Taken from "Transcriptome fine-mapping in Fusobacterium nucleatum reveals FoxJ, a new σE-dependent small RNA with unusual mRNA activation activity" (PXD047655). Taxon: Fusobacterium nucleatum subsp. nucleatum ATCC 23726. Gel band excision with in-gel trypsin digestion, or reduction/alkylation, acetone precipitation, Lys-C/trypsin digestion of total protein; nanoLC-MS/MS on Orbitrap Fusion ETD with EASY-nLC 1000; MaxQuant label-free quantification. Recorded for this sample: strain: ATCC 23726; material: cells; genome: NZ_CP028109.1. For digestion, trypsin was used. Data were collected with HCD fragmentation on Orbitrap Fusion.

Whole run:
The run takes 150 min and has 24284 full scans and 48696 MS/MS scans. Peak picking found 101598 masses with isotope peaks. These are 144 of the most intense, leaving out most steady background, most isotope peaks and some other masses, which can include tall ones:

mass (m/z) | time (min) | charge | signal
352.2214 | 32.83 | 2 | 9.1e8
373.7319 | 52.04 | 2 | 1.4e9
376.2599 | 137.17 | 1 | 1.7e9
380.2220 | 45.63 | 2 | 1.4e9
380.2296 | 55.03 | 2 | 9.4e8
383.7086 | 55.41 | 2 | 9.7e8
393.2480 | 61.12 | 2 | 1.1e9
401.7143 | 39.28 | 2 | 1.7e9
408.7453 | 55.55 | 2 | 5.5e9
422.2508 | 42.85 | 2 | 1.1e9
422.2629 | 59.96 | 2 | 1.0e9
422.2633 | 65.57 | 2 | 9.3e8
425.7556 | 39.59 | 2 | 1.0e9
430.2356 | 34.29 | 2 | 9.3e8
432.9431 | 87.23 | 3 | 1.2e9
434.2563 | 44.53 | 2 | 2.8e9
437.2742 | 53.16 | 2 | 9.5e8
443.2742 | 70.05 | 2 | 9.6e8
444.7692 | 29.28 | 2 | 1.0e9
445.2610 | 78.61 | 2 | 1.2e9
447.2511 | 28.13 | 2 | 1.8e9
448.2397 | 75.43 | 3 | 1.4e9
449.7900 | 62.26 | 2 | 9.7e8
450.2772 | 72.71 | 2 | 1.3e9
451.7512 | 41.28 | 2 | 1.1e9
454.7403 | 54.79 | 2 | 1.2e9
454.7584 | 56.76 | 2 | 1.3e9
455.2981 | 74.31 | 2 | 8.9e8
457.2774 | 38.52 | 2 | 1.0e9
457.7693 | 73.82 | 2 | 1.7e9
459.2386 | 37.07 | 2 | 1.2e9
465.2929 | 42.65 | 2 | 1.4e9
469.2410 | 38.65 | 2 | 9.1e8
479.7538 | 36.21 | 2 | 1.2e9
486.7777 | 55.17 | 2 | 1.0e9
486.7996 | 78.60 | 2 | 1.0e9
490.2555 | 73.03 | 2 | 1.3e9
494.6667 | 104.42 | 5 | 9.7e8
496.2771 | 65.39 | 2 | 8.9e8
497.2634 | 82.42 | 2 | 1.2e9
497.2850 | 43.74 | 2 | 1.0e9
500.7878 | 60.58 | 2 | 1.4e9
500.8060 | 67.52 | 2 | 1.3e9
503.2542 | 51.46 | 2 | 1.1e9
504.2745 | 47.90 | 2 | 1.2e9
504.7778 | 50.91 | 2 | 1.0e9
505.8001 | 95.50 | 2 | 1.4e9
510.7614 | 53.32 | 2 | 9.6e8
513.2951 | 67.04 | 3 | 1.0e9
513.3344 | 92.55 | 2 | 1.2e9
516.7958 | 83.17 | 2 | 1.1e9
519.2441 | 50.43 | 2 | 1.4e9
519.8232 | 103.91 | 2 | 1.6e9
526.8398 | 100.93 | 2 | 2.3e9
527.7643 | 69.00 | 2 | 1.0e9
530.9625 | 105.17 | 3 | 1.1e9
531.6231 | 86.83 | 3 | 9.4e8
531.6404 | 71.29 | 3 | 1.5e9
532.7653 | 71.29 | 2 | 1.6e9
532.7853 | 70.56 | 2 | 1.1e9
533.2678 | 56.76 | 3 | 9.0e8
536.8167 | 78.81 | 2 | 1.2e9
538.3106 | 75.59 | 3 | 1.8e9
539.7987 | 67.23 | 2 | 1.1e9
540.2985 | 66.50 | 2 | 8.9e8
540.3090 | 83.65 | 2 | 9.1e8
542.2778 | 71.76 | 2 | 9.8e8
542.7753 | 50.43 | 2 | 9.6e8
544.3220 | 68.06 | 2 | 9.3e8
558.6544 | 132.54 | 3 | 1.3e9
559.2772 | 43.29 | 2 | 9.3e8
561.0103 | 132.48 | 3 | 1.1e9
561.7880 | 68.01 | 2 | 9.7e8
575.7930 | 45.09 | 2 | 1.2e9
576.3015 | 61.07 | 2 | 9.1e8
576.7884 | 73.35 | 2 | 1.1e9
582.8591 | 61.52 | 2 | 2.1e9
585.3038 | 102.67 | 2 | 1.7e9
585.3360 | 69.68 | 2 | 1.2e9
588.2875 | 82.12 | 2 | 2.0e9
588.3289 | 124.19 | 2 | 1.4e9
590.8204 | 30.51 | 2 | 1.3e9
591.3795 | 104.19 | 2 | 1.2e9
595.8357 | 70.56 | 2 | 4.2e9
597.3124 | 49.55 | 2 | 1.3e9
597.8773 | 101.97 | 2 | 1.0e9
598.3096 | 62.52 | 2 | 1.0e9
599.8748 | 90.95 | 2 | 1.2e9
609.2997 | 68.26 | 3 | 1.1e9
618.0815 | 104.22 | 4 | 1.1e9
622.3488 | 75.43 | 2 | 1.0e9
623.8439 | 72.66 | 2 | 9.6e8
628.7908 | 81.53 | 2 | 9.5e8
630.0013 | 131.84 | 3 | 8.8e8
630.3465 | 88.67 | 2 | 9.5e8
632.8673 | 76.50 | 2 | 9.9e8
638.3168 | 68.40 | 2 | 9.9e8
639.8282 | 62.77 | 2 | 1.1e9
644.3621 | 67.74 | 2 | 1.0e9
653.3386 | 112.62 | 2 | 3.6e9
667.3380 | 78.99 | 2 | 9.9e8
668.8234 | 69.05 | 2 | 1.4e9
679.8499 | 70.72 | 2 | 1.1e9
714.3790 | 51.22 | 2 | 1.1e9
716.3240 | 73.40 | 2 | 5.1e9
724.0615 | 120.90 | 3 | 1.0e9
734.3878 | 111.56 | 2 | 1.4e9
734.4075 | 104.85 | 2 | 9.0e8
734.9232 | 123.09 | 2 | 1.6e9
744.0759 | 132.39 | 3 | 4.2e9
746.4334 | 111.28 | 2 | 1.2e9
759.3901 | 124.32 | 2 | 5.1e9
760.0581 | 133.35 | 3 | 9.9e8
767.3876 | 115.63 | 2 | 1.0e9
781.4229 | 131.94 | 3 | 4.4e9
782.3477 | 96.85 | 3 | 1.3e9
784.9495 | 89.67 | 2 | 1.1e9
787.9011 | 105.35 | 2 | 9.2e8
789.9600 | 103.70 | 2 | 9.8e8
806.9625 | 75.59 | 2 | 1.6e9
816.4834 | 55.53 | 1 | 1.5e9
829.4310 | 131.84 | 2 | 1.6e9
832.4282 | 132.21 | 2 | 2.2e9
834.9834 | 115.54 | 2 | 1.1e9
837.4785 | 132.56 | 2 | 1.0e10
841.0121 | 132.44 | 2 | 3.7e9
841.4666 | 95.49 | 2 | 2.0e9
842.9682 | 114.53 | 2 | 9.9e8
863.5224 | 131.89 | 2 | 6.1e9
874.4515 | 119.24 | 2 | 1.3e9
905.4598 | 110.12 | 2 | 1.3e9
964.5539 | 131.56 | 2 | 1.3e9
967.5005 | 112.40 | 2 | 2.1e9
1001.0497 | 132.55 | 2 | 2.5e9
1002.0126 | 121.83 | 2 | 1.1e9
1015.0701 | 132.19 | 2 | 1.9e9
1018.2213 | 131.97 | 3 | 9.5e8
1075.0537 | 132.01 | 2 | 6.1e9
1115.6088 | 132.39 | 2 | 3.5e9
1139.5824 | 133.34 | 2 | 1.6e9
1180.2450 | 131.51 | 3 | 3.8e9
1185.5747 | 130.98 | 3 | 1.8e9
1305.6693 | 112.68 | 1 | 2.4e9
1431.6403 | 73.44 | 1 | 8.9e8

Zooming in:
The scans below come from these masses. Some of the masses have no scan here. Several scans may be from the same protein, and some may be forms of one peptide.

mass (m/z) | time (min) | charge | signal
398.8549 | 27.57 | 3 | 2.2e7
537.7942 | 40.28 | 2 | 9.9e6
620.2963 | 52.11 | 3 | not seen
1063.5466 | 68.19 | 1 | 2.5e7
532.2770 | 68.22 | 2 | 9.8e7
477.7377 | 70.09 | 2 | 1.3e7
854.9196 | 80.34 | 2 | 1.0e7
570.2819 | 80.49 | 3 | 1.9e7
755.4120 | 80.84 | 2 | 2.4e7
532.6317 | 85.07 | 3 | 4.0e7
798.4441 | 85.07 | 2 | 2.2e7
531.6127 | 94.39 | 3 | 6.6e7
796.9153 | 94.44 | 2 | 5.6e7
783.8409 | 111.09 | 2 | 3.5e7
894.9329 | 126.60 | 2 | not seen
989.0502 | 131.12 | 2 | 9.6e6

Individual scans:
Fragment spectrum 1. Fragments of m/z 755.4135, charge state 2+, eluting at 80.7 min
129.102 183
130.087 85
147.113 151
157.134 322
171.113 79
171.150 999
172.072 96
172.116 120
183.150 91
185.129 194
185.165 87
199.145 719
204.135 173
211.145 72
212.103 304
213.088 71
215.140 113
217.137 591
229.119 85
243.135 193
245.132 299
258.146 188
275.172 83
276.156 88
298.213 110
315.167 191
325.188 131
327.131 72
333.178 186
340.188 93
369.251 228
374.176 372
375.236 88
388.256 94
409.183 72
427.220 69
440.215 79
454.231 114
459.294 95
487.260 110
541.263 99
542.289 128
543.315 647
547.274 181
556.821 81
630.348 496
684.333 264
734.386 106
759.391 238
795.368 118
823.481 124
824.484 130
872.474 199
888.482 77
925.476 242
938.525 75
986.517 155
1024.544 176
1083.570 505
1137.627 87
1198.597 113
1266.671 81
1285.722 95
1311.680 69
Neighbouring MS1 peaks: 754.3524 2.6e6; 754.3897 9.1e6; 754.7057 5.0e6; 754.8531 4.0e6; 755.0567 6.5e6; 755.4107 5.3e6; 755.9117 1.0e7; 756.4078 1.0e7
Assigned peaks: 171.150 (a2+), 199.145 (b2+), 543.315 (y5+), 1083.570 (y10+), 630.348 (y6+), 212.103 (internal-PN), 759.391 (y7+), 872.474 (y8+), 243.135 (internal-LE), 315.167 (y3-H2O+), 333.178 (y3+), 129.102 (y1-H2O+), 204.135 (y2+), 986.517 (y9+), 147.113 (y1+), 325.188 (internal-PNL), 542.289 (y10++), 454.231 (internal-PNLE), 215.140 (internal-LE-CO), 1198.597 (y11+), 541.263 (internal-PNLES), 340.188 (internal-PIE), 183.150 (internal-PI-CO), 130.087 (y1-NH3+), 229.119 (internal-ID), 440.215 (internal-IDPN), 211.145 (internal-PI), 327.131 (internal-DPN), 213.088 (internal-DP), 427.220 (internal-LESP), 1311.680 (y12+)
Peptide: VVIDPNLESPIEGK
Est. probability: 99%
Looks chimeric with: MLELVLQHGVDEK (2+, m/z 755.90): 245.132 (b2+), 276.156 (y2+), 374.176 (b3+), 487.260 (b4+), 547.274 (y5+), 684.333 (y6+), 925.476 (y8+), 1024.544 (y9+), 1137.627 (y10+), 1266.671 (y11+)

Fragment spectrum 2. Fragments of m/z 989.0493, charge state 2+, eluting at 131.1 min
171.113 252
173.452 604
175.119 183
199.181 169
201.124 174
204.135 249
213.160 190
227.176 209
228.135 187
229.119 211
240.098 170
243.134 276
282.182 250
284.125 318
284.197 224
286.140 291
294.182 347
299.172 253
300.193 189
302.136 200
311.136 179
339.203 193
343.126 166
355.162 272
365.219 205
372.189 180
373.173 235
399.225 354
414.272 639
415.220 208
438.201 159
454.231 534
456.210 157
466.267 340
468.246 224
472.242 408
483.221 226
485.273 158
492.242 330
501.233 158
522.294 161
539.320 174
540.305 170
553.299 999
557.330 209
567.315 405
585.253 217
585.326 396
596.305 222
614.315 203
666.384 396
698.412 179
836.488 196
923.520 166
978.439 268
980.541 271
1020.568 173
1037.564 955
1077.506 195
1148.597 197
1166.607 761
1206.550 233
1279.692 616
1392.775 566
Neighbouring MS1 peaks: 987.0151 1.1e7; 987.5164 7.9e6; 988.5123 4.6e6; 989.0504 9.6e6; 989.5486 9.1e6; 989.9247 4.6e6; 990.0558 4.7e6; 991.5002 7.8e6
Assigned peaks: 553.299 (y5+), 1037.564 (y11+), 1166.607 (y12+), 1279.692 (y13+), 1392.775 (y14+), 567.315 (b6-H2O+), 585.326 (b6+), 666.384 (y6+), 399.225 (b4+), 294.182 (y2+), 466.267 (y4+), 284.125 (internal-DSV-H2O), 286.140 (internal-GID), 243.134 (internal-LE), 980.541 (y10+), 171.113 (b2+), 282.182 (internal-SVL-H2O), 373.173 (internal-GIDS), 468.246 (b5-H2O+), 284.197 (b3+), 229.119 (internal-ID), 227.176 (internal-LL), 557.330 (a6+), 415.220 (internal-IDSV), 365.219 (y3+), 302.136 (internal-DSV), 1148.597 (y12-H2O+), 836.488 (y8+), 213.160 (internal-VL), 300.193 (internal-SVL), 698.412 (b7+), 201.124 (internal-IS), 199.181 (internal-LL-CO), 923.520 (y9+)
Peptide: LGIDSVLLEGGSGLISTAFK
Est. probability: 99%

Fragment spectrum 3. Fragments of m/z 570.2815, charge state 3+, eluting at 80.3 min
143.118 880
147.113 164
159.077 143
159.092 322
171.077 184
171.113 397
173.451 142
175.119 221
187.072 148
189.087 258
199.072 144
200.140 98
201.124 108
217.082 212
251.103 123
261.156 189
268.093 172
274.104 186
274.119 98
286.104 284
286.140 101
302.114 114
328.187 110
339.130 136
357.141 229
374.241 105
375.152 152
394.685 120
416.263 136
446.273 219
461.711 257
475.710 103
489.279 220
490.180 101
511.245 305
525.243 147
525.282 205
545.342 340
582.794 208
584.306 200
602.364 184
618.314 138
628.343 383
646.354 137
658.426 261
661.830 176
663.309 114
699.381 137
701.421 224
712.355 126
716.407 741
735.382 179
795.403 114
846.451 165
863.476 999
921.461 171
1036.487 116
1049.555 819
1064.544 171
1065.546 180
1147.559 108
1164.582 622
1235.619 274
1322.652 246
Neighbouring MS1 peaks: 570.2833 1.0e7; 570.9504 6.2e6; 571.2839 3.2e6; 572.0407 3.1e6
Assigned peaks: 863.476 (y7+), 143.118 (a2+), 1049.555 (y8+), 716.407 (y6+), 1164.582 (y9+), 171.113 (b2+), 159.092 (W immonium), 1235.619 (y10+), 189.087 (internal-TS), 1322.652 (y11+), 489.279 (y4+), 217.082 (internal-DT), 582.794 (y9++), 525.282 (y8++), 274.104 (internal-SAD), 602.364 (y5+), 171.077 (internal-TS-H2O), 661.830 (y11++), 846.451 (y7-NH3+), 147.113 (y1+), 375.152 (internal-ADTS), 187.072 (internal-AD), 199.072 (internal-DT-H2O), 159.077 (internal-SA), 618.314 (y10++), 699.381 (y6-NH3+), 712.355 (y12++), 302.114 (internal-DW), 1147.559 (y9-NH3+), 286.140 (b3+), 274.119 (internal-DW-CO)
Peptide: VADTSADWFNIRGEK
Est. probability: 99%

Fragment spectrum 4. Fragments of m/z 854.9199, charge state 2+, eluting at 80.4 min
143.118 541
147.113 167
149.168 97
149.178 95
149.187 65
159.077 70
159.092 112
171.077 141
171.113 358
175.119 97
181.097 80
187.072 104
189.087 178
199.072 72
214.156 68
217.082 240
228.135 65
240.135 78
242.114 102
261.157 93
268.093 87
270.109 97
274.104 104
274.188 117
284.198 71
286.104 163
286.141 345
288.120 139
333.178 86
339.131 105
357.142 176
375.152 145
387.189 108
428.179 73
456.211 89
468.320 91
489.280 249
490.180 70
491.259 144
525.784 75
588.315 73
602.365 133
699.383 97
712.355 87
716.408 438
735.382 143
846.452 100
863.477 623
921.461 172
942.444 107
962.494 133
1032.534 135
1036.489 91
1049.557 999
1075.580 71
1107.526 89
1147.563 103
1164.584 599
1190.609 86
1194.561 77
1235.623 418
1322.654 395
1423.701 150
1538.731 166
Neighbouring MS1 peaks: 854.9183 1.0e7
Same neutral mass as scan 3, in a different charge state and at about the same time. Shared peaks include scan 3's y5+, y6+, y7+, y8+, y9+, y10+, y11+ and y12++.
Assigned peaks: 1049.557 (y8+), 863.477 (y7+), 1164.584 (y9+), 143.118 (a2+), 716.408 (y6+), 1235.623 (y10+), 1322.654 (y11+), 171.113 (b2+), 286.141 (b3+), 489.280 (y4+), 217.082 (internal-DT), 189.087 (internal-TS), 147.113 (y1+), 1538.731 (y13+), 1423.701 (y12+), 375.152 (internal-ADTS), 171.077 (internal-TS-H2O), 288.120 (internal-ADT), 1032.534 (y8-NH3+), 602.365 (y5+), 159.092 (W immonium), 387.189 (b4+), 274.104 (internal-SAD), 187.072 (internal-AD), 1147.563 (y9-NH3+), 846.452 (y7-NH3+), 699.383 (y6-NH3+), 270.109 (internal-ADT-H2O), 456.211 (b5-H2O+), 712.355 (y12++), 333.178 (y3+), 199.072 (internal-DT-H2O), 159.077 (internal-SA), 228.135 (internal-NI)
Peptide: VADTSADWFNIRGEK
Est. probability: 99%

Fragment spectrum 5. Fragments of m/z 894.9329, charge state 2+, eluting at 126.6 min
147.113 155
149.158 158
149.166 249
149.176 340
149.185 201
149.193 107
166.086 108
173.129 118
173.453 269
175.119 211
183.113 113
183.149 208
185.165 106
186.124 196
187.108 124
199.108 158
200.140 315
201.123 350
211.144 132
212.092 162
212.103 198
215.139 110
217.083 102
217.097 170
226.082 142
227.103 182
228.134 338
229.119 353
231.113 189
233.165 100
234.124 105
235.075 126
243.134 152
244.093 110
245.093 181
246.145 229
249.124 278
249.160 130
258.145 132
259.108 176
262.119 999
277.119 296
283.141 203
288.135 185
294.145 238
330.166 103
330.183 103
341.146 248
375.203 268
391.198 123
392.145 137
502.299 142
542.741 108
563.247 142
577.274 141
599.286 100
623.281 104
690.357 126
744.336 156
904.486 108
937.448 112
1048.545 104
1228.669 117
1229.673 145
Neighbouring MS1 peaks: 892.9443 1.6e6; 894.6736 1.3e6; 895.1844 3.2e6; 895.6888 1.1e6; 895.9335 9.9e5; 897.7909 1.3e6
Assigned peaks: 262.119 (b2+), 229.119 (y2-NH3+), 228.134 (y2-H2O+), 375.203 (b3+), 246.145 (y2+), 245.093 (b2-NH3+), 577.274 (b5-H2O+), 391.198 (internal-NIY), 937.448 (b8+), 234.124 (a2+), 330.166 (internal-SIE)
Peptide: FNIYGDNISIEFENL as its M+1 isotope
Est. probability: 70%

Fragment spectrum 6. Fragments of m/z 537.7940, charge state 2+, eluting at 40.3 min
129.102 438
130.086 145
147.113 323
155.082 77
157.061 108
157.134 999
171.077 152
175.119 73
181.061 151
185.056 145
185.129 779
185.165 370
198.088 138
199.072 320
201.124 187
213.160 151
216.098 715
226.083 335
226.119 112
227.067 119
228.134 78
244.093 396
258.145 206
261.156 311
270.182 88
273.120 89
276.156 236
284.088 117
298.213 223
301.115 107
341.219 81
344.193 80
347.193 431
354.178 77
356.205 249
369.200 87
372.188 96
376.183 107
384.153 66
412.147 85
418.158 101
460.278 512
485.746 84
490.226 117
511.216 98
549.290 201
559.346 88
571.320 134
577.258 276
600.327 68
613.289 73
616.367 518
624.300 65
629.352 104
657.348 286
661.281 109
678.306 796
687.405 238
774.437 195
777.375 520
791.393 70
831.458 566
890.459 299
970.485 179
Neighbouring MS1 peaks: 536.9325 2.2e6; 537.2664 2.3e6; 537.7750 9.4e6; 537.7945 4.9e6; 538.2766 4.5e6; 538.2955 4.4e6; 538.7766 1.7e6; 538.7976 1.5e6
Assigned peaks: 157.134 (a2+), 678.306 (y6+), 185.129 (b2+), 777.375 (y7+), 129.102 (y1-H2O+), 147.113 (y1+), 261.156 (y2+), 890.459 (y8+), 577.258 (y5+), 298.213 (b3+), 130.086 (y1-NH3+), 490.226 (y4+), 661.281 (y6-NH3+), 376.183 (y3+), 418.158 (internal-TSND)
Peptide: AIIVTSNDNK
Est. probability: 99%
Looks chimeric with: NEGSAGVLAEK (2+, m/z 537.78): 244.093 (b2+), 276.156 (y2+), 301.115 (b3+), 347.193 (y3+), 460.278 (y4+), 559.346 (y5+), 616.367 (y6+), 687.405 (y7+), 774.437 (y8+), 831.458 (y9+)

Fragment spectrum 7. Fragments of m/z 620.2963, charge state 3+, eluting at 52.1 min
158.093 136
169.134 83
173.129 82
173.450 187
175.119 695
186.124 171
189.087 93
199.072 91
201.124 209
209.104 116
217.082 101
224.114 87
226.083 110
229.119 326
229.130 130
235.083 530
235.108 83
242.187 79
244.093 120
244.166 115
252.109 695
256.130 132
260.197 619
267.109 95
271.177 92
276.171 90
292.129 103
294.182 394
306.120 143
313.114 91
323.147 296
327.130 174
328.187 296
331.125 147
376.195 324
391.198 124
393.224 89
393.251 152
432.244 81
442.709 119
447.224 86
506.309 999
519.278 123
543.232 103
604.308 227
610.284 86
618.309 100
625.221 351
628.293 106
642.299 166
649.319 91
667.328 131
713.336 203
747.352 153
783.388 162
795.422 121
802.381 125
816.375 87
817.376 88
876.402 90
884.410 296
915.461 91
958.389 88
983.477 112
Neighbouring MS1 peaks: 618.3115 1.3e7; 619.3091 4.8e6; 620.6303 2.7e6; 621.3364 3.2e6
Assigned peaks: 252.109 (b2+), 260.197 (y2+), 235.083 (b2-NH3+), 323.147 (b3+), 884.410 (y7+), 713.336 (b7+), 642.299 (b6+), 747.352 (y6+), 306.120 (b3-NH3+), 391.198 (internal-AYGV), 442.709 (y7++), 983.477 (y8+), 292.129 (internal-AYG), 543.232 (b5+), 618.309 (y5+), 876.402 (b8+), 224.114 (a2+), 242.187 (y2-H2O+)
Peptide: NHAYGVAYVHENEDIK
Est. probability: 99%
Looks chimeric with: DTNLKDEYIK (2+, m/z 619.82): 217.082 (b2+), 331.125 (b3+), 667.328 (y5+), 795.422 (y6+), 816.375 (b7+)

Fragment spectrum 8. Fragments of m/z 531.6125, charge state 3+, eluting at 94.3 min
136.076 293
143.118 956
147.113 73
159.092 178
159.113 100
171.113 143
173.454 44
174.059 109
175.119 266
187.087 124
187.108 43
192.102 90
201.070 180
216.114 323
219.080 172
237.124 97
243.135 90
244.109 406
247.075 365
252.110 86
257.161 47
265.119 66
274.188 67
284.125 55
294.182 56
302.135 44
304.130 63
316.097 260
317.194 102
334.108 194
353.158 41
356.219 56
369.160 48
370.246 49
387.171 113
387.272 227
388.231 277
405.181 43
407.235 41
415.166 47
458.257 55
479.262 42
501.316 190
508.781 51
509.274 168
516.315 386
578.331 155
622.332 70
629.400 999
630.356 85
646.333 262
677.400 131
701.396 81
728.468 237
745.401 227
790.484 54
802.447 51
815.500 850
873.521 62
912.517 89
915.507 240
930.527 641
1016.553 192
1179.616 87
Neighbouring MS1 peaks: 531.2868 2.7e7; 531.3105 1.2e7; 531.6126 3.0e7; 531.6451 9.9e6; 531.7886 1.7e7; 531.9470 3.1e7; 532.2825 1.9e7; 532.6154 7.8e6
Assigned peaks: 143.118 (a2+), 136.076 (Y immonium), 646.333 (y5+), 915.507 (y8+), 745.401 (y6+), 1016.553 (y9+), 159.092 (W immonium), 509.274 (y4+), 171.113 (b2+), 1179.616 (y10+), 147.113 (y1+), 294.182 (y2+), 458.257 (y8++), 508.781 (y9++), 353.158 (internal-HNT)
Peptide: GIGWYTGIVHNTFK
Est. probability: 99%
Looks chimeric with: VVLHEVLTAELAAAR (3+, m/z 531.31): 175.119 (y1+), 317.194 (y3+), 388.231 (y4+), 501.316 (y5+), 578.331 (b5+), 630.356 (y6+), 677.400 (b6+), 701.396 (y7+), 790.484 (b7+), 802.447 (y8+)

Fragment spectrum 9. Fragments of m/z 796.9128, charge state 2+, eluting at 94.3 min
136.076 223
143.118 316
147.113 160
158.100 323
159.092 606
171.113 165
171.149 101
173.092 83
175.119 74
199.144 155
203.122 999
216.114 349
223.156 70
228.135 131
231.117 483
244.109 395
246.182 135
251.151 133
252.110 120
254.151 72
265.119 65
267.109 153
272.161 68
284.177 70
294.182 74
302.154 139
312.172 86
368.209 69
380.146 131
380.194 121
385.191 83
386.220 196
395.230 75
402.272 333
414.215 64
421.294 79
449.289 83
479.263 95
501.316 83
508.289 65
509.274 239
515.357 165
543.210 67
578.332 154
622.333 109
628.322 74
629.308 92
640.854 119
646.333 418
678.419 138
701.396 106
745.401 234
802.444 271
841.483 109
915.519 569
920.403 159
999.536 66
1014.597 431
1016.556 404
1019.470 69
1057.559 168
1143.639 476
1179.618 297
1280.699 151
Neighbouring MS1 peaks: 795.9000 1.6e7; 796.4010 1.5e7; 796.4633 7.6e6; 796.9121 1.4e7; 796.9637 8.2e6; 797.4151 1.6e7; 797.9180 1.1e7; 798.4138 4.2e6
The same neutral mass as scan 8, in a different charge state and at about the same time. The peaks in common include scan 8's b2+, y1+, y2+, y4+, y5+, y6+, y9+ and y10+.
Assigned peaks: 159.092 (W immonium), 646.333 (y5+), 1016.556 (y9+), 143.118 (a2+), 1179.618 (y10+), 509.274 (y4+), 745.401 (y6+), 136.076 (Y immonium), 386.220 (a4+), 171.113 (b2+), 147.113 (y1+), 228.135 (b3+), 629.308 (y5-NH3+), 395.230 (y3+), 628.322 (y5-H2O+), 294.182 (y2+), 254.151 (internal-TGI-H2O), 272.161 (internal-TGI), 999.536 (y9-NH3+), 414.215 (b4+)
Peptide: GIGWYTGIVHNTFK
Est. probability: 99%
Looks chimeric with: MVATMSEYYIGVVK (2+, m/z 795.90): 231.117 (b2+), 246.182 (y2+), 302.154 (b3+), 402.272 (y4+), 515.357 (y5+), 678.419 (y6+), 841.483 (y7+), 1057.559 (y9+)

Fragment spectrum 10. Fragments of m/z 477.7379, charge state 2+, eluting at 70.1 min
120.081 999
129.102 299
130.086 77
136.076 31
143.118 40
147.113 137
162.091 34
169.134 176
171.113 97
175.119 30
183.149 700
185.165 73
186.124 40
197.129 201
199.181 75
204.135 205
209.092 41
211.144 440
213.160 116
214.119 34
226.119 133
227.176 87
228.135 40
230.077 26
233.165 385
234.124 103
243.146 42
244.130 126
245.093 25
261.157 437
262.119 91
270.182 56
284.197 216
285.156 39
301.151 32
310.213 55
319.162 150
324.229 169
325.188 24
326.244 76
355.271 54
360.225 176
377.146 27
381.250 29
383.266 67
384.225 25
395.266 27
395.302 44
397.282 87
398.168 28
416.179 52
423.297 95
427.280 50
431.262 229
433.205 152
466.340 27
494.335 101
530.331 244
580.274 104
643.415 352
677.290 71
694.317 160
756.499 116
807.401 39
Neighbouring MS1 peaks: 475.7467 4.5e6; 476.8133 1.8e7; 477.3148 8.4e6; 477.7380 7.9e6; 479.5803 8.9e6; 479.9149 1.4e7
Assigned peaks: 120.081 (F immonium), 261.157 (b2+), 233.165 (a2+), 129.102 (y1-H2O+), 204.135 (y2+), 694.317 (y6+), 433.205 (y4+), 319.162 (y3+), 147.113 (y1+), 580.274 (y5+), 130.086 (y1-NH3+), 677.290 (y6-NH3+), 416.179 (y4-NH3+), 186.124 (y2-H2O+), 807.401 (y7+), 301.151 (y3-H2O+), 377.146 (internal-FND)
Peptide: FLNFNDGK
Est. probability: 99%
Looks chimeric with: VPIIVAVNK (2+, m/z 476.81): 197.129 (b2+), 310.213 (b3+), 360.225 (y3+), 423.297 (b4+), 431.262 (y4+), 530.331 (y5+), 643.415 (y6+), 756.499 (y7+)

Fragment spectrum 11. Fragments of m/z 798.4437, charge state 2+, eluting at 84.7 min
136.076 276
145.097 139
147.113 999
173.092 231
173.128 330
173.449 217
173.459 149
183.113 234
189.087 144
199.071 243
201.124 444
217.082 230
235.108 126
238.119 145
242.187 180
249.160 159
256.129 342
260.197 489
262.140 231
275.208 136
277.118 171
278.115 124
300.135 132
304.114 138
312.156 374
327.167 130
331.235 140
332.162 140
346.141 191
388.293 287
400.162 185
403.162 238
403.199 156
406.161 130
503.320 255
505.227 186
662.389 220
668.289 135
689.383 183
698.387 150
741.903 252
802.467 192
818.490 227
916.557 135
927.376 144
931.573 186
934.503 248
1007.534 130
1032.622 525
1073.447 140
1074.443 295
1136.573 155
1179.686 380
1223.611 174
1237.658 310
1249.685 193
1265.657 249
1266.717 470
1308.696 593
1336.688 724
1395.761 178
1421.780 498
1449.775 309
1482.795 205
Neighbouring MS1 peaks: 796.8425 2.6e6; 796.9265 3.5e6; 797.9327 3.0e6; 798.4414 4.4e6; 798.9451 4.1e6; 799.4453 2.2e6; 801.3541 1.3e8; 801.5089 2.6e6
Assigned peaks: 147.113 (y1+), 1336.688 (b12+), 1308.696 (a12+), 1032.622 (y9+), 1421.780 (a13+), 260.197 (y2+), 1266.717 (y11+), 201.124 (b2+), 1179.686 (y10+), 312.156 (b3-H2O+), 173.128 (a2+), 1237.658 (a11+), 1449.775 (b13+), 136.076 (Y immonium), 741.903 (y13++), 1265.657 (b11+), 934.503 (b8+), 199.071 (internal-SE-H2O), 183.113 (b2-H2O+), 217.082 (internal-SE), 818.490 (y7+), 662.389 (y6+), 1482.795 (y13+), 1249.685 (y11-NH3+), 931.573 (y8+), 689.383 (y12-H2O++), 242.187 (y2-H2O+), 1395.761 (y12+), 403.199 (internal-PYAA), 698.387 (y12++), 189.087 (internal-SE-CO), 332.162 (internal-PYA), 331.235 (y3+), 304.114 (internal-SES), 235.108 (internal-SF)
Peptide: LSESFTLRPYAALK
Est. probability: 99%

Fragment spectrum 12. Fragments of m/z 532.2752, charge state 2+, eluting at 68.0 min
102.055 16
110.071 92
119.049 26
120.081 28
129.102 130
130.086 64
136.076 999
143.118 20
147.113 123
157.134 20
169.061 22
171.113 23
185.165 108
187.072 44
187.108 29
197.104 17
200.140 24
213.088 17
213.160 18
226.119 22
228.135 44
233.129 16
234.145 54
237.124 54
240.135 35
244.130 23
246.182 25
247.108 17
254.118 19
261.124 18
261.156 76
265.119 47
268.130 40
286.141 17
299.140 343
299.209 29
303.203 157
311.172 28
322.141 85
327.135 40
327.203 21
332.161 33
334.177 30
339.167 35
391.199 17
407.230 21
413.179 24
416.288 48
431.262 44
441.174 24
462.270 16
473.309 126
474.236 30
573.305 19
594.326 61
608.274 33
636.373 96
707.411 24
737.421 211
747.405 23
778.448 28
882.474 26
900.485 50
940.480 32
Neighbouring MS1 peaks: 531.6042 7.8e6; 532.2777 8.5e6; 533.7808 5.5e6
Assigned peaks: 136.076 (Y immonium), 299.140 (a2+), 737.421 (y7+), 303.203 (y3+), 129.102 (y1-H2O+), 473.309 (y5+), 147.113 (y1+), 636.373 (y6+), 322.141 (internal-TYG), 130.086 (y1-NH3+), 237.124 (internal-YT-CO), 900.485 (y8+), 416.288 (y4+), 265.119 (internal-YT), 228.135 (internal-GIG), 327.135 (b2+), 334.177 (internal-YGI), 882.474 (y8-H2O+), 246.182 (y2+), 171.113 (internal-GI), 327.203 (internal-GIGV), 143.118 (internal-GI-CO), 247.108 (internal-YT-H2O), 391.199 (internal-YGIG)
Peptide: YYTYGIGVK
Est. probability: 99%
Looks chimeric with: EGVALYGINK (2+, m/z 532.29): 187.072 (b2+), 261.156 (y2+), 286.141 (b3+), 431.262 (y4+), 594.326 (y5+), 707.411 (y6+), 778.448 (y7+)

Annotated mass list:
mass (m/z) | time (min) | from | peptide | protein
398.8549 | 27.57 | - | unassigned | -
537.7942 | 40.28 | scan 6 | AIIVTSNDNK | ribD
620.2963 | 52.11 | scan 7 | NHAYGVAYVHENEDIK | Autotransporter domain-containing protein (A0ABM6TPN3)
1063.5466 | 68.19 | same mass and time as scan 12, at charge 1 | YYTYGIGVK | Autotransporter domain-containing protein (A0ABM6TPN3)
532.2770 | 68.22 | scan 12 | YYTYGIGVK | Autotransporter domain-containing protein (A0ABM6TPN3)
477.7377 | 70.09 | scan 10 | FLNFNDGK | ribD
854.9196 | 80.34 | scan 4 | VADTSADWFNIRGEK | Autotransporter domain-containing protein (A0ABM6TPN3)
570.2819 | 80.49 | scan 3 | VADTSADWFNIRGEK | Autotransporter domain-containing protein (A0ABM6TPN3)
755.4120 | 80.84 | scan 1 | VVIDPNLESPIEGK | ribD
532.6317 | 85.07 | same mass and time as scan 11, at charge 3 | LSESFTLRPYAALK | Autotransporter domain-containing protein (A0ABM6TPN3)
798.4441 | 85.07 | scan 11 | LSESFTLRPYAALK | Autotransporter domain-containing protein (A0ABM6TPN3)
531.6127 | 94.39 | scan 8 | GIGWYTGIVHNTFK | Autotransporter domain-containing protein (A0ABM6TPN3)
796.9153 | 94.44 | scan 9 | GIGWYTGIVHNTFK | Autotransporter domain-containing protein (A0ABM6TPN3)
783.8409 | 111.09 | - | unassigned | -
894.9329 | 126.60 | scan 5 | FNIYGDNISIEFENL as its M+1 isotope (uncertain) | ribD, if the peptide is right
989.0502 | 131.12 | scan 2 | LGIDSVLLEGGSGLISTAFK | ribD

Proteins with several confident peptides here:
- Scans 1, 2, 6 and 10: 4 peptides of Riboflavin biosynthesis protein RibD (ribD, D5RAX3). These scans cover residues 226-257 and 292-311 of its 369 residues. Scan 5 may belong here too.
- Scans 3, 4, 7, 8, 9, 11 and 12: 5 peptides of Autotransporter domain-containing protein (C7Y58_04335, A0ABM6TPN3). These scans cover residues 1851-1866, 1870-1883, 1945-1953, 1962-1975 and 2046-2060 of its 2105 residues.